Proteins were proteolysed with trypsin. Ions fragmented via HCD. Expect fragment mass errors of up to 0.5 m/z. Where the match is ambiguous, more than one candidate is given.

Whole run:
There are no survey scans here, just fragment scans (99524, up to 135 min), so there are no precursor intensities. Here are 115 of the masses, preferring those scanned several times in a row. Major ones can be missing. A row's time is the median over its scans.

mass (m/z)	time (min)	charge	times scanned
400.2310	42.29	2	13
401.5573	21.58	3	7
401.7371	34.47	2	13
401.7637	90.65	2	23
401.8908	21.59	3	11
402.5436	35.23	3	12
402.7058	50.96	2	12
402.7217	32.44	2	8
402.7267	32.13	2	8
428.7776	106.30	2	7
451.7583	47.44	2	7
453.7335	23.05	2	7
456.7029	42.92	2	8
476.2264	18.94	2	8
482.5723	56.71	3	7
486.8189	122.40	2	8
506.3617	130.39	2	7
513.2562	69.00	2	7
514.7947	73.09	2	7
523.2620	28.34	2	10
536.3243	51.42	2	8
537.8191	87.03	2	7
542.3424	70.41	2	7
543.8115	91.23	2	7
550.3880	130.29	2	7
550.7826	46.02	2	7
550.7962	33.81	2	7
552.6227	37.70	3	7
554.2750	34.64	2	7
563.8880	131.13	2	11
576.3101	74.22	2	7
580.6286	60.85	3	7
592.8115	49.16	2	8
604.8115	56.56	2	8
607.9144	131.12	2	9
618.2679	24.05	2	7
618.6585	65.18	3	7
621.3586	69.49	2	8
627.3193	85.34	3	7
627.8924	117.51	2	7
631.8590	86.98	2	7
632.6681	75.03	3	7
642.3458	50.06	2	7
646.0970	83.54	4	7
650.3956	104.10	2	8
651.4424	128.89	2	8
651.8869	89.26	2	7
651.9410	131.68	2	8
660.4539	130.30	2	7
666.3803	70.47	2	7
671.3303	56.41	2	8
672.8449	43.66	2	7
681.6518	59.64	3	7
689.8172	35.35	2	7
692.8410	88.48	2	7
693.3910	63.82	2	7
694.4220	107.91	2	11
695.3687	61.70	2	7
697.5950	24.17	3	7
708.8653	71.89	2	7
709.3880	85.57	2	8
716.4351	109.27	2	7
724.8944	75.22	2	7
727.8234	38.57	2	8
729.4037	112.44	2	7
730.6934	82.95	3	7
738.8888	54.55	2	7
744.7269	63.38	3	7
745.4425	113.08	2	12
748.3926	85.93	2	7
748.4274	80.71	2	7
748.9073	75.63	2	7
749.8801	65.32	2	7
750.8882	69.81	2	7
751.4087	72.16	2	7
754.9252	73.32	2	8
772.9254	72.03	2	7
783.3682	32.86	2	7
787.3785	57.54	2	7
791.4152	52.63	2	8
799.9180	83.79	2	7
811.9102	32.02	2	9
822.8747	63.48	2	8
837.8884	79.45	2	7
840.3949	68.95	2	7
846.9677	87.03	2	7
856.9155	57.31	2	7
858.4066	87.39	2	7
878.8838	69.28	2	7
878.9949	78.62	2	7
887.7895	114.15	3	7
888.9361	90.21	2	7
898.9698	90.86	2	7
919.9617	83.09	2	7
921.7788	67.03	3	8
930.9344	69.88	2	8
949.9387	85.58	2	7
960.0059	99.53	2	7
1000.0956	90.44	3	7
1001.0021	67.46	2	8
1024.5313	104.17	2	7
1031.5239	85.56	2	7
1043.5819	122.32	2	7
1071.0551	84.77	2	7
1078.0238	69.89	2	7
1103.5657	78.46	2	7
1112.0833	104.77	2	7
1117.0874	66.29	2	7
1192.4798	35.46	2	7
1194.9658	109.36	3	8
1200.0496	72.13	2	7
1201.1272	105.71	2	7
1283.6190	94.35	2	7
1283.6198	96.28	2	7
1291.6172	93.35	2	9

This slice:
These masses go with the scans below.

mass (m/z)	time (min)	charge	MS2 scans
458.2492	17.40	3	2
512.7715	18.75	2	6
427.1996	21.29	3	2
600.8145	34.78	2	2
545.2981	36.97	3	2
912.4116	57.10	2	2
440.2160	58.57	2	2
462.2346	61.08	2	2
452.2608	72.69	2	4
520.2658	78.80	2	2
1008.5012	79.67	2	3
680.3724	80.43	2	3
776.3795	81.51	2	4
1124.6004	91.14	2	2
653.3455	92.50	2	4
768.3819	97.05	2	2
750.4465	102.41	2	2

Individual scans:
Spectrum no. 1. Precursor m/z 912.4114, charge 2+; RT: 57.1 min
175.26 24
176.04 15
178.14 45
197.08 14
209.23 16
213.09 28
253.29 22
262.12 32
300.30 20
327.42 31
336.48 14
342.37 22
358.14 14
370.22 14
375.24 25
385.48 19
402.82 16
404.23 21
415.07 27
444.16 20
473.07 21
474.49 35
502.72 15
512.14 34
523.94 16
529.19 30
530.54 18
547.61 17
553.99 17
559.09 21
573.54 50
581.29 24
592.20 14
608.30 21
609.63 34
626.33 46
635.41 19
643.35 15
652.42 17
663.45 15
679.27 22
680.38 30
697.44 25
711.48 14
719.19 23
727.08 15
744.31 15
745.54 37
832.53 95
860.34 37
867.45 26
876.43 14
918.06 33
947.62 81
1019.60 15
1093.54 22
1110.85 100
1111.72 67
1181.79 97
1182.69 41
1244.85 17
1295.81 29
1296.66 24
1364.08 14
Possible peptides:
* DANNNNAYDSGDVVLSR (99%)
Identified fragments: y1 at 175.26, y2 at 262.12, y3 at 375.24, b4 at 415.07, y4 at 474.49, b5 at 529.19, y5 at 573.54, b6-NH3 at 626.33, b6 at 643.35, b7-NH3 at 697.44, y7 at 745.54, y8 at 832.53, y9 at 947.62, y10-NH3 at 1093.54, y10 at 1110.85, y10 13C at 1111.72, y11 at 1181.79, y11 13C at 1182.69, y12 at 1295.81, y12 13C at 1296.66

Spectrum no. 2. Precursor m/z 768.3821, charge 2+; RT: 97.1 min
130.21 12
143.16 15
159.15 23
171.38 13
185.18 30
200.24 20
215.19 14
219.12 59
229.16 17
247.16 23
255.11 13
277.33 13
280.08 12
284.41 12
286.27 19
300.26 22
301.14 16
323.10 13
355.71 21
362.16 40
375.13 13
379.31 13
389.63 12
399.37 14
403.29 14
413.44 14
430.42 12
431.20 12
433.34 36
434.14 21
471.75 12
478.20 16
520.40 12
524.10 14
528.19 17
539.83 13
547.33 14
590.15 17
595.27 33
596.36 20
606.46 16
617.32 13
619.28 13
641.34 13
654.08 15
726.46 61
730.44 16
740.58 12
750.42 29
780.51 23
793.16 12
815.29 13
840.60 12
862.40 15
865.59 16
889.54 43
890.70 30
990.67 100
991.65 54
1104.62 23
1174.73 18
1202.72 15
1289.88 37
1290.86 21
Possible peptides:
* FVDALTYMGYTVR (99%)
Identified fragments: a2 at 219.12, b2-H2O at 229.16, b2 at 247.16, b3 at 362.16, y3 at 375.13, b4 at 433.34, y4-H2O at 520.40, y5 at 595.27, y6 at 726.46, y7 at 889.54, y7 13C at 890.70, y8 at 990.67, y8 13C at 991.65, y10 at 1174.73, y11 at 1289.88, y11 13C at 1290.86

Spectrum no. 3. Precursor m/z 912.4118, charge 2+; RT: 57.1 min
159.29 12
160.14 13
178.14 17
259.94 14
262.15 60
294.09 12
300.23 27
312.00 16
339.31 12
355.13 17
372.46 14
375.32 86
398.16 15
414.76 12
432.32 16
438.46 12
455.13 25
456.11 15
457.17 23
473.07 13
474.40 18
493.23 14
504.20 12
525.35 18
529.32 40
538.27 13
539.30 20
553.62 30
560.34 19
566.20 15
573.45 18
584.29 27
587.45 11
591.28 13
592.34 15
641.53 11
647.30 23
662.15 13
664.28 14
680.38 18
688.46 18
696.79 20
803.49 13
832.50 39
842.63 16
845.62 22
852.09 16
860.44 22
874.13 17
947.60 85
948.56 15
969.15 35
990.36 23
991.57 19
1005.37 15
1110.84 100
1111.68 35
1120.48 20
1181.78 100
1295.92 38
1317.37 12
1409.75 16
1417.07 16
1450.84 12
The same precursor as scan 1 and at about the same time. Recurring here: that scan's y3, y4, y5, y8, y9, y10, y11 and y12.
Possible peptides:
* DANNNNAYDSGDVVLSR (99%)
Identified fragments: a2 at 159.29, y2 at 262.15, y3 at 375.32, b4-NH3 at 398.16, y4 at 474.40, b5 at 529.32, y5 at 573.45, y6 at 688.46, y8 at 832.50, b8-NH3 at 860.44, y9 at 947.60, y9 13C at 948.56, y10 at 1110.84, y10 13C at 1111.68, y11 at 1181.78, y12 at 1295.92, y13 at 1409.75

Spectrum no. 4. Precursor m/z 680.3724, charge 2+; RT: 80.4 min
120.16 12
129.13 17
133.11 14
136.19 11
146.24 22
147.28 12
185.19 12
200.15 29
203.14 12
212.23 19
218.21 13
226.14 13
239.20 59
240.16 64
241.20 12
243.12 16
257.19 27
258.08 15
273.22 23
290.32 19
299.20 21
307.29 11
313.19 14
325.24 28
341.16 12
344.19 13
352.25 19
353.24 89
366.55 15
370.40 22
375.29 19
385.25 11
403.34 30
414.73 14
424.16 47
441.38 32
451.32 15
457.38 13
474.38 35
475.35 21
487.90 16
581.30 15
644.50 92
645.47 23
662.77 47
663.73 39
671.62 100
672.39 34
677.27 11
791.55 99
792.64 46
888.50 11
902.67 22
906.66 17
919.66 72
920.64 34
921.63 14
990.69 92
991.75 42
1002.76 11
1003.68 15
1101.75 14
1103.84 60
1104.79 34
Possible peptides:
* QQLAQFGLALRD (99%)
Identified fragments: imm(F) at 120.16, b2-H2O at 239.20, b2-NH3 at 240.16, b2 at 257.19, y2-NH3 at 273.22, y2 at 290.32, b3-H2O at 352.25, b3-NH3 at 353.24, b3 at 370.40, y3 at 403.34, b4 at 441.38, y4-NH3 at 457.38, y4 at 474.38, y6 at 644.50, y6 13C at 645.47, p-H2O²⁺ at 671.62, y7 at 791.55, y7 13C at 792.64, y8 at 919.66, y8 13C at 920.64, y9 at 990.69, y9 13C at 991.75, y10 at 1103.84, y10 13C at 1104.79

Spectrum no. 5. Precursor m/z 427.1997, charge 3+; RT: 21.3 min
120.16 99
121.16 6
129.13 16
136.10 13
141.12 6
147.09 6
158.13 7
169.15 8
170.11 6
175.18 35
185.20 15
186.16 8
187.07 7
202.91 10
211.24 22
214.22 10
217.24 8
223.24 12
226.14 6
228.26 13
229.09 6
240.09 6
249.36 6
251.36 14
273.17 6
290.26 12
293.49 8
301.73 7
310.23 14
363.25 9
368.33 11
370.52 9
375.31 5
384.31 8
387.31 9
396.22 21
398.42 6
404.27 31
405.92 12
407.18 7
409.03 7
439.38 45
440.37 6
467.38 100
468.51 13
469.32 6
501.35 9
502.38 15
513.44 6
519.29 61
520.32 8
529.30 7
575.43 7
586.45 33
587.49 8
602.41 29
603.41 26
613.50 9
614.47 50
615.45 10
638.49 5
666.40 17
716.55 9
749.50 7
Possible peptides:
* ARPAAFM(+15.99)DNDR (99%)
Identified fragments: imm(F) at 120.16, y1 at 175.18, y3²⁺ at 202.91, b2-NH3 at 211.24, b2 at 228.26, y2-NH3 at 273.17, y2 at 290.26, a4 at 368.33, b4 at 396.22, y3 at 404.27, y6²⁺ at 407.18, b5 at 467.38, b5 13C at 468.51, y4-H2O at 501.35, y4 at 519.29, y4 13C at 520.32, b6 at 614.47, b6 13C at 615.45, y5 at 666.40

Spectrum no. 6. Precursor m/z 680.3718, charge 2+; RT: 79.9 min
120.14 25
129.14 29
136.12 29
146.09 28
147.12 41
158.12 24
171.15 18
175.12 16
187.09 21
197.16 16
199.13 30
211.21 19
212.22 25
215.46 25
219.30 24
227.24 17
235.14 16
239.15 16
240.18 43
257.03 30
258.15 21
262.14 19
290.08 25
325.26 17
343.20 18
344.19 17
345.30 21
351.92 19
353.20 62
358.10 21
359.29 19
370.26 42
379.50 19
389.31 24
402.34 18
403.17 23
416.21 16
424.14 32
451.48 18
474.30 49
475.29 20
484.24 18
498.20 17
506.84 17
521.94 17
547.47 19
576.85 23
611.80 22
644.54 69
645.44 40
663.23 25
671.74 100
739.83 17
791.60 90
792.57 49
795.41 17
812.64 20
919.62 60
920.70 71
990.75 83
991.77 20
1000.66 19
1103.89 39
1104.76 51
Same precursor as scan 4. Shared peaks include that scan's y2, y3, y4, y6, y7, y8, y9 and y10.
Possible peptides:
* QQLAQFGLALRD (99%)
Identified fragments: imm(F) at 120.14, b2-H2O at 239.15, b2-NH3 at 240.18, b2 at 257.03, y2 at 290.08, b3-NH3 at 353.20, b3 at 370.26, y3 at 403.17, y4 at 474.30, y4 13C at 475.29, y6 at 644.54, p-H2O²⁺ at 671.74, y7 at 791.60, y7 13C at 792.57, y8 at 919.62, y9 at 990.75, y9 13C at 991.77, y10 at 1103.89

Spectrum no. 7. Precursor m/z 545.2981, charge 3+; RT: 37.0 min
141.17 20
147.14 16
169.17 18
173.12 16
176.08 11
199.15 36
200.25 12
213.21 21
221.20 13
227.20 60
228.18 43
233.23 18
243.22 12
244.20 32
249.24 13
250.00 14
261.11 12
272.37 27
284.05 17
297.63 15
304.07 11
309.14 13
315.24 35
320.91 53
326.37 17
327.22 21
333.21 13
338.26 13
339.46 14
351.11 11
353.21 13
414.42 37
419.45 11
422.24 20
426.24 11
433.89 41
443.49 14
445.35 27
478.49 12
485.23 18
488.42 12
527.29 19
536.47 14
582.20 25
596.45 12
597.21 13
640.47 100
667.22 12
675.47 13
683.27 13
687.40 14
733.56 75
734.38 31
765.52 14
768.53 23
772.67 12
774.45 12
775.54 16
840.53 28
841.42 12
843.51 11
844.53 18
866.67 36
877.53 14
Possible peptides:
* LKEAPGATPEPEVPAK (99%)
Identified fragments: y1 at 147.14, y5²⁺ at 272.37, y3 at 315.24, y6²⁺ at 320.91, y4 at 414.42, y8²⁺ at 433.89, b6 at 596.45, y6 at 640.47, b8 at 768.53, y8 at 866.67

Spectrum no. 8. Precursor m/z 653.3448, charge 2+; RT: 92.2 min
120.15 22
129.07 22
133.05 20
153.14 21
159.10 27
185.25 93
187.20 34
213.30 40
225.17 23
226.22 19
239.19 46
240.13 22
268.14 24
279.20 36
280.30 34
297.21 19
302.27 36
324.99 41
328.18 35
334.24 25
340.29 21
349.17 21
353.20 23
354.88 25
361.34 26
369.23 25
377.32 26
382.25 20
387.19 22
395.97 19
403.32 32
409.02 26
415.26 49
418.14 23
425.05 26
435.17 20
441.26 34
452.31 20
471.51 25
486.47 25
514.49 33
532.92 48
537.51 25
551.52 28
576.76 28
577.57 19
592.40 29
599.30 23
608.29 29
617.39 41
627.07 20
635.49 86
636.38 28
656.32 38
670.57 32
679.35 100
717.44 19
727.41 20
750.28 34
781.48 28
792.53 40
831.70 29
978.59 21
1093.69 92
Possible peptides:
* IVDWLAGEFQK (99%)
Identified fragments: imm(F) at 120.15, imm(W) at 159.10, a2 at 185.25, b2 at 213.30, b3 at 328.18, y6²⁺ at 340.29, a4 at 486.47, b4 at 514.49, y4 at 551.52, y5 at 608.29, y6 at 679.35, y7 at 792.53, y8 at 978.59, y9 at 1093.69

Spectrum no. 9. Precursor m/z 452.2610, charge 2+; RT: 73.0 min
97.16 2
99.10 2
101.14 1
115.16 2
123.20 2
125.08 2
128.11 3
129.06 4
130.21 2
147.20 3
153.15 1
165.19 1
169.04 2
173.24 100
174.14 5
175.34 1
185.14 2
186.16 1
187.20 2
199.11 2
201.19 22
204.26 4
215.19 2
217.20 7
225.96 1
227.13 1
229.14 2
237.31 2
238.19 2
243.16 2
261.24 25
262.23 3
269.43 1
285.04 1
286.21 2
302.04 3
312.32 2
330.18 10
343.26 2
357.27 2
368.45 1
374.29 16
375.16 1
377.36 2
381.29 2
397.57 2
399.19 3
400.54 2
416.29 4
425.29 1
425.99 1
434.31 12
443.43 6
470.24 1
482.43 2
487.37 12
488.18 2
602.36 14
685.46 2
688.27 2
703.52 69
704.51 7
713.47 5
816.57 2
Possible peptides:
* SLTDLLGGK (99%)
Identified fragments: y1-H2O at 129.06, y1 at 147.20, a2 at 173.24, b2 at 201.19, y2 at 204.26, y3-H2O at 243.16, y3 at 261.24, y4 at 374.29, y4 13C at 375.16, b4-H2O at 399.19, p-H2O²⁺ at 443.43, y5 at 487.37, y5 13C at 488.18, y6 at 602.36, y7 at 703.52, y7 13C at 704.51

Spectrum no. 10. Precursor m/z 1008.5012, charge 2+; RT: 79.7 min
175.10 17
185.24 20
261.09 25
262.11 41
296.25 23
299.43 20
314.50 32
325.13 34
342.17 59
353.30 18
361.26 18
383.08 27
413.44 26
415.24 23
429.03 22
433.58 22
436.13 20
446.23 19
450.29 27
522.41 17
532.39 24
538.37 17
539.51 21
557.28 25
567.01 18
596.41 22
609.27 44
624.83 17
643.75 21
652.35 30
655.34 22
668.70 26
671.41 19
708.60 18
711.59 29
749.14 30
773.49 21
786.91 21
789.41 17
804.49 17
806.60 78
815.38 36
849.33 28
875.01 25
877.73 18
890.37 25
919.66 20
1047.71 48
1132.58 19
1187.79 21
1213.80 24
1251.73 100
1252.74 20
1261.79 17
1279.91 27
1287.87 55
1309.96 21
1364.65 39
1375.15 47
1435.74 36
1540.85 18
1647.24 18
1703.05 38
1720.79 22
Possible peptides:
* EALGPALIGM(+15.99)DASEQAAIDK (90%)
Identified fragments: y2 at 262.11, b3-H2O at 296.25, b3 at 314.50, b4-H2O at 353.30, y4 at 446.23, b5-H2O at 450.29, b6 at 539.51, b7 at 652.35, b9-H2O at 804.49, y10 at 1047.71, y12 at 1251.73, y12 13C at 1252.74, y13 at 1364.65, y17 at 1703.05

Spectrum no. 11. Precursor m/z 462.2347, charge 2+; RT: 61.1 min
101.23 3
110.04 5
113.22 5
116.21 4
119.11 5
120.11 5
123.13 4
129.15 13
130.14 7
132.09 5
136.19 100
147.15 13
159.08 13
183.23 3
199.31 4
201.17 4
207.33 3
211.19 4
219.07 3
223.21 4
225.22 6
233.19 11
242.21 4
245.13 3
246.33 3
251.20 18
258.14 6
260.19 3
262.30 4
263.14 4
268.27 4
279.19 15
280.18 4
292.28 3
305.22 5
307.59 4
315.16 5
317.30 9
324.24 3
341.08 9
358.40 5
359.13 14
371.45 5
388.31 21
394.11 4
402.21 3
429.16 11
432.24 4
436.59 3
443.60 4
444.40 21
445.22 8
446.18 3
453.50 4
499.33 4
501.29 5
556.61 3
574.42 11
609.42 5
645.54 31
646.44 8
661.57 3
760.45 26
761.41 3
Possible peptides:
* YDAWAGLK (99%)
Identified fragments: y1-H2O at 129.15, y1 at 147.15, imm(W) at 159.08, y2-H2O at 242.21, a2 at 251.20, y2 at 260.19, b2 at 279.19, y3 at 317.30, y4 at 388.31, y5 at 574.42, y6 at 645.54, y7 at 760.45, y7 13C at 761.41

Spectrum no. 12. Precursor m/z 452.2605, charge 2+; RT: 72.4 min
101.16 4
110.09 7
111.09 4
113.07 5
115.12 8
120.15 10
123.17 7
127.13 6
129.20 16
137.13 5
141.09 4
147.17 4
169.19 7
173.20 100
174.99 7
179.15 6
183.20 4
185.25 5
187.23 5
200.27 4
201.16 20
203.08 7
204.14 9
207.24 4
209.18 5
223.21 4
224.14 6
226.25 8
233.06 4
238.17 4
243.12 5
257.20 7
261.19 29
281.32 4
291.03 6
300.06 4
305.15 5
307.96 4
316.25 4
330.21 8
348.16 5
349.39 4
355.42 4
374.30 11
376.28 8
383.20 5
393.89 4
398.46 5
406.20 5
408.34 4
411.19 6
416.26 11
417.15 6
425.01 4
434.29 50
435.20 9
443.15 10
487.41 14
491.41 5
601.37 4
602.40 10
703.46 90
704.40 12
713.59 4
Same precursor as scan 9. Shared peaks include that scan's b2, y1, y2, y3, y4, y5, y6 and y7.
Possible peptides:
* SLTDLLGGK (99%)
Identified fragments: y1-H2O at 129.20, y1 at 147.17, a2 at 173.20, b2-H2O at 183.20, b2 at 201.16, y2 at 204.14, y3 at 261.19, y4 at 374.30, p-H2O²⁺ at 443.15, y5 at 487.41, y6 at 602.40, y7 at 703.46, y7 13C at 704.40

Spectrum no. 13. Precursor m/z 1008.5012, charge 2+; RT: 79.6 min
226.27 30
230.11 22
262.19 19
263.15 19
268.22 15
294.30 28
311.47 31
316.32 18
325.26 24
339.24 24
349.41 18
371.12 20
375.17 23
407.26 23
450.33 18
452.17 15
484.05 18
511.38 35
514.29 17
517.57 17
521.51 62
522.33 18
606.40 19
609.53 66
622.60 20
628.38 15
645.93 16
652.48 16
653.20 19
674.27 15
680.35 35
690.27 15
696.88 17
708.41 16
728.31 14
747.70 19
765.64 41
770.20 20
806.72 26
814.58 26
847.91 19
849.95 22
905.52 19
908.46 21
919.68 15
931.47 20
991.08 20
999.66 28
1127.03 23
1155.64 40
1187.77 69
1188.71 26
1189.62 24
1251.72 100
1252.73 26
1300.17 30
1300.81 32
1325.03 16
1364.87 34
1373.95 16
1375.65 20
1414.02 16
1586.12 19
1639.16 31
Same precursor as scan 10 and at about the same time. Shared peaks include that scan's b7, y2, y12 and y13.
Possible peptides:
* EALGPALIGM(+15.99)DASEQAAIDK (90%)
Identified fragments: y2 at 262.19, b4 at 371.12, y3 at 375.17, b5-H2O at 450.33, a6 at 511.38, y5 at 517.57, b6-H2O at 521.51, b6-H2O 13C at 522.33, y6-NH3 at 628.38, b7 at 652.48, b8-H2O at 747.70, b8 at 765.64, p-H2O²⁺ at 999.66, b12 at 1155.64, y12 at 1251.72, y12 13C at 1252.73, y13 at 1364.87

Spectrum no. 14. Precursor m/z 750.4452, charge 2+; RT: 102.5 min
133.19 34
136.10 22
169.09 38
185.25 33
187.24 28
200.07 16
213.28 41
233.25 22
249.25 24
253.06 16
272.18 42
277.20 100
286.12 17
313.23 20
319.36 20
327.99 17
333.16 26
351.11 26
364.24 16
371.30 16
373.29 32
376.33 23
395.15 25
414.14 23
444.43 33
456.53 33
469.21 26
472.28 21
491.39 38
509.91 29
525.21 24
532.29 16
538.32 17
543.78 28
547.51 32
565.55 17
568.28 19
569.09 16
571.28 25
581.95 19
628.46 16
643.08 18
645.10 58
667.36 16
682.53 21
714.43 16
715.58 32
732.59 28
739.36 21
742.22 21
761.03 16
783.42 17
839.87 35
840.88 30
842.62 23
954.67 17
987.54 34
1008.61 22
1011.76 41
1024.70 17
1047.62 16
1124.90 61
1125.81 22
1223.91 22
Possible peptides:
* LYVLGDPAQVLALK (99%)
Identified fragments: imm(Y) at 136.10, a2 at 249.25, b2 at 277.20, b3 at 376.33, y4 at 444.43, y5 at 543.78, y8 at 839.87, y9 at 954.67, y10 at 1011.76, y11 at 1124.90, y11 13C at 1125.81, y12 at 1223.91

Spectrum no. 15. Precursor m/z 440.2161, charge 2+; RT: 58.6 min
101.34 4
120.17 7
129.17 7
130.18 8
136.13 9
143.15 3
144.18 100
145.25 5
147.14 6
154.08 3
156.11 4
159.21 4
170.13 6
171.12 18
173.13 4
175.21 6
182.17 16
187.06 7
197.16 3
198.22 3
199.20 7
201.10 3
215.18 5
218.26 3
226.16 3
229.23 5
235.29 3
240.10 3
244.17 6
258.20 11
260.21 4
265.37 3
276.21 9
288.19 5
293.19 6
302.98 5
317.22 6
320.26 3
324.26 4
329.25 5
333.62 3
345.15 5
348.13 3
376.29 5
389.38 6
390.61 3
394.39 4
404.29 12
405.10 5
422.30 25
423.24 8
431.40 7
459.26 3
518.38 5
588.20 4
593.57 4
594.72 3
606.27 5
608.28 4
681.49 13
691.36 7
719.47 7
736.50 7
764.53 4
Possible peptides: no confident match

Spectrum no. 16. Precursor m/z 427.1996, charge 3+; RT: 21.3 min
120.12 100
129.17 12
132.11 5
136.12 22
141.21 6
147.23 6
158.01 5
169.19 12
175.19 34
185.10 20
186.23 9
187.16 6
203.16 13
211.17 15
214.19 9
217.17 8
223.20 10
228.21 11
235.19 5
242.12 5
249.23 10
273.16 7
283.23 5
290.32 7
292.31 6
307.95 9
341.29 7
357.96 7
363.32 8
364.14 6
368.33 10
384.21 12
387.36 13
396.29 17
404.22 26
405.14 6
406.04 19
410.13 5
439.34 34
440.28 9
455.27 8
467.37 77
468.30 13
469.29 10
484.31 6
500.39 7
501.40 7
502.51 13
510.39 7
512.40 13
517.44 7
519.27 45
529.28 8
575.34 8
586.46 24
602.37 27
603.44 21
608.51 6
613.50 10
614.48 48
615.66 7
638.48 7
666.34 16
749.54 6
Same precursor as scan 5 and at about the same time. The peaks in common include scan 5's b4, b5, b6, y1, y2, y3, y4 and y5.
Possible peptides:
* ARPAAFM(+15.99)DNDR (99%)
Identified fragments: imm(F) at 120.12, y1 at 175.19, b2-NH3 at 211.17, b2 at 228.21, y2-NH3 at 273.16, y2 at 290.32, b6²⁺ at 307.95, a4 at 368.33, b4 at 396.29, y3 at 404.22, y3 13C at 405.14, b5 at 467.37, b5 13C at 468.30, y4 at 519.27, b6 at 614.48, b6 13C at 615.66, y5 at 666.34

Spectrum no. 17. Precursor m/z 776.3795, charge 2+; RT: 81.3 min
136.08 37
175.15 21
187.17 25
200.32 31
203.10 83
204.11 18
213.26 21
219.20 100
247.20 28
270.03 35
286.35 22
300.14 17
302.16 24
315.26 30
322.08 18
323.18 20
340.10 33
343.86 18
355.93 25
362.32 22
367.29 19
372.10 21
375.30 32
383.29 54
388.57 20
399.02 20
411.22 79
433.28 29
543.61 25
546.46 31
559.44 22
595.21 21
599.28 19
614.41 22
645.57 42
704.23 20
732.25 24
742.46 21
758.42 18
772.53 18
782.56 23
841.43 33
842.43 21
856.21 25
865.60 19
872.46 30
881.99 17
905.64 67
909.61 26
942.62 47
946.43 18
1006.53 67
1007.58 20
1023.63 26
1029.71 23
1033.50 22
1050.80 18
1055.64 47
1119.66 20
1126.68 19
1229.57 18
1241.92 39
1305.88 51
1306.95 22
Against scan 2, the neutral mass is about 15.99 Da heavier. The peaks in common include that scan's b2, b3, b4 and y3. Shifted by that mass: scan 2's y6 to 742.46, y7 to 905.64, y8 to 1006.53, y11 to 1305.88.
Possible peptides:
* FVDALTYM(+15.99)GYTVR (99%)
Identified fragments: imm(Y) at 136.08, y1 at 175.15, a2 at 219.20, b2 at 247.20, b3 at 362.32, y3 at 375.30, b4 at 433.28, b5 at 546.46, y6 at 742.46, y7 at 905.64, y8 at 1006.53, y8 13C at 1007.58, y9 at 1119.66, y11 at 1305.88, y11 13C at 1306.95

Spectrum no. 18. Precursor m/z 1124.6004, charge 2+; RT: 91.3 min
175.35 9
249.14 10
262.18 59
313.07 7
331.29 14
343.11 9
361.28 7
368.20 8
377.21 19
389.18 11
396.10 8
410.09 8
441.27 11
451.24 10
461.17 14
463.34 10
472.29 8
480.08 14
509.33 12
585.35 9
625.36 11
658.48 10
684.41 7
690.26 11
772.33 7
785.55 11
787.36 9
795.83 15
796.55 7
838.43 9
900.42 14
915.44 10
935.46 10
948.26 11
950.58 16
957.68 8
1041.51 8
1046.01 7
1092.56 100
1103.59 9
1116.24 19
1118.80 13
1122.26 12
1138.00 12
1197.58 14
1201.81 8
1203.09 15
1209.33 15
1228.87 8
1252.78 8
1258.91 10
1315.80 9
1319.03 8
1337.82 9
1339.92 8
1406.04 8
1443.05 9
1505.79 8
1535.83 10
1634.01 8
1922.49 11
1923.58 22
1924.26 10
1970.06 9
Possible peptides: not identified

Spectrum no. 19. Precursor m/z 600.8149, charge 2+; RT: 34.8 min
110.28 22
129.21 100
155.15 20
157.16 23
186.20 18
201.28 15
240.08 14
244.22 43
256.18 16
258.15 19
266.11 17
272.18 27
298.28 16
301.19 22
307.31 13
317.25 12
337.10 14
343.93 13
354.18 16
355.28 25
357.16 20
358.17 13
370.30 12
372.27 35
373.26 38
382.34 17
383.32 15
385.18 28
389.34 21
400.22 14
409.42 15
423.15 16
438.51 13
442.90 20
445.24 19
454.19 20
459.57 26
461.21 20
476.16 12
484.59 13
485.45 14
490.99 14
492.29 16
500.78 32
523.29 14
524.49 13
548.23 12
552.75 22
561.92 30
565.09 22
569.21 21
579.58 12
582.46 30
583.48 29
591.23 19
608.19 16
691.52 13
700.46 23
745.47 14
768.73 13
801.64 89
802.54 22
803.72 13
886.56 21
Possible peptides:
* GADGVTVGVSNPK (99%)
Identified fragments: b2 at 129.21, y2 or b3 at 244.22, b4 at 301.19, a5 at 372.27, b5-H2O at 382.34, b5 at 400.22, y4 at 445.24, b7-H2O at 582.46, y7 at 700.46, y8 at 801.64, y8 13C at 802.54

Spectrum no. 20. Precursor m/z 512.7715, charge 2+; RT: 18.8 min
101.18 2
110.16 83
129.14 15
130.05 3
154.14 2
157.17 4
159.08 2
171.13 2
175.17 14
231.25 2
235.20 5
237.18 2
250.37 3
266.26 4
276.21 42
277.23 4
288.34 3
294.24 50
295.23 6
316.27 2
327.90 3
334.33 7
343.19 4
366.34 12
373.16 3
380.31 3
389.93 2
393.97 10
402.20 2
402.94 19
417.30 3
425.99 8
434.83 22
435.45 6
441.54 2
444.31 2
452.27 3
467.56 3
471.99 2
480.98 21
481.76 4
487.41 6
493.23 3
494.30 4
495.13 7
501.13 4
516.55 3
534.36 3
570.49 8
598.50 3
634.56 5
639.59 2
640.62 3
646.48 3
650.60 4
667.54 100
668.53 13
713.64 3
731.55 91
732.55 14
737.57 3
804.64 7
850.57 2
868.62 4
Possible peptides:
* GVHPM(+15.99)QALR (99%)
Identified fragments: imm(H) at 110.16, a2 at 129.14, y1 at 175.17, a3 at 266.26, b3-H2O at 276.21, y2 at 288.34, b3 at 294.24, y6²⁺ at 366.34, b8²⁺ at 425.99, y7²⁺ at 434.83, y4 at 487.41, y6 at 731.55, y6 13C at 732.55, b7 at 737.57, y7 at 868.62

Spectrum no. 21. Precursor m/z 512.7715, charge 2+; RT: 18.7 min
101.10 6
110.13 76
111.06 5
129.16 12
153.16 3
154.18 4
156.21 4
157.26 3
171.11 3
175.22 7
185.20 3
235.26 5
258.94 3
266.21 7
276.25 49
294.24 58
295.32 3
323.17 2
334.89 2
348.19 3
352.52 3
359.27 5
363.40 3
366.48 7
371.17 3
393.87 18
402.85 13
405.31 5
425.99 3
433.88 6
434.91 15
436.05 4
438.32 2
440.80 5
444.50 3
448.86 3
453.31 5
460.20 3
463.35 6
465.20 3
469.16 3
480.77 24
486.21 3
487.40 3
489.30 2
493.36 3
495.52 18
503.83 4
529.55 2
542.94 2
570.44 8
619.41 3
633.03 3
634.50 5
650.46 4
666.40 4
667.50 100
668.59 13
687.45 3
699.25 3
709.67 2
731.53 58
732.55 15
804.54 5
The same precursor as scan 20 and at about the same time. Recurring here: that scan's b3, y1, y6 and y7²⁺.
Possible peptides:
* GVHPM(+15.99)QALR (99%)
Identified fragments: imm(H) at 110.13, a2 at 129.16, y1 at 175.22, a3 at 266.21, b3-H2O at 276.25, b3 at 294.24, y3 at 359.27, y7²⁺ at 434.91, y5 at 634.50, b6 at 666.40, y6 at 731.53, y6 13C at 732.55

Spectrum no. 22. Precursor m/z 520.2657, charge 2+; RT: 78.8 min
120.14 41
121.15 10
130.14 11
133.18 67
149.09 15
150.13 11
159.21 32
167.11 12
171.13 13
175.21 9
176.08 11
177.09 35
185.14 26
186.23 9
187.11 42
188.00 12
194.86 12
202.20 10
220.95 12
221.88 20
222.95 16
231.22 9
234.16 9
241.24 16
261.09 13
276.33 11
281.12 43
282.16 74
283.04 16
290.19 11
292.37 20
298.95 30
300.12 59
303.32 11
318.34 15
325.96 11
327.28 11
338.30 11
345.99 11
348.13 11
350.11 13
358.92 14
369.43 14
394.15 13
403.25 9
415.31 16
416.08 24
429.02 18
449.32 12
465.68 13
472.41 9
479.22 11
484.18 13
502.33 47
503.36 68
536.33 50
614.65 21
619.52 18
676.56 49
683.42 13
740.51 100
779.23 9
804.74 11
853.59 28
Possible peptides: no reliable match

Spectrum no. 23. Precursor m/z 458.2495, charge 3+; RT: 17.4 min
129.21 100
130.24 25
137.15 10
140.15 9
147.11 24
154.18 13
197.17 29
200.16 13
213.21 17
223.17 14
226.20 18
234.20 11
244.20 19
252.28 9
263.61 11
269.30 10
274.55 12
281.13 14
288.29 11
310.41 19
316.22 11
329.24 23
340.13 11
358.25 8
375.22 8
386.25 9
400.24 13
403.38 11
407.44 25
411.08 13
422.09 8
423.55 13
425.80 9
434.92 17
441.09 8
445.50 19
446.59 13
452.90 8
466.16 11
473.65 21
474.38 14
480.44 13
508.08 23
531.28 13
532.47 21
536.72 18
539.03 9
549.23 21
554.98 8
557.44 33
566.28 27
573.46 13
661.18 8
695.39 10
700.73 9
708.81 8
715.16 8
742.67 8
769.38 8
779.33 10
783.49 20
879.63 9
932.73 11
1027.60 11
Possible peptides:
* LKANHNYSVQAK (99%)
Identified fragments: y1-H2O at 129.21, y1 at 147.11, y4 at 445.50, y5 at 532.47, y10-H2O²⁺ at 557.44, y10²⁺ at 566.28, y6 at 695.39, b9 at 1027.60

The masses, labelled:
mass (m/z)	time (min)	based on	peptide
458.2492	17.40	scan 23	LKANHNYSVQAK
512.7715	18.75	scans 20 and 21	GVHPM(+15.99)QALR
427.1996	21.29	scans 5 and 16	ARPAAFM(+15.99)DNDR
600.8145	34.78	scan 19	GADGVTVGVSNPK
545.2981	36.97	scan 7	LKEAPGATPEPEVPAK
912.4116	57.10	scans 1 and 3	DANNNNAYDSGDVVLSR
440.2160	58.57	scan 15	no label
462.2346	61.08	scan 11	YDAWAGLK
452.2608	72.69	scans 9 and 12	SLTDLLGGK
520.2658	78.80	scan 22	no label
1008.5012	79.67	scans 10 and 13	EALGPALIGM(+15.99)DASEQAAIDK
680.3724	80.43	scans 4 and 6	QQLAQFGLALRD
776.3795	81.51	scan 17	FVDALTYM(+15.99)GYTVR
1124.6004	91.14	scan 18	no label
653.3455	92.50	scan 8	IVDWLAGEFQK
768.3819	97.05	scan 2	FVDALTYMGYTVR
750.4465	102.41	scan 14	LYVLGDPAQVLALK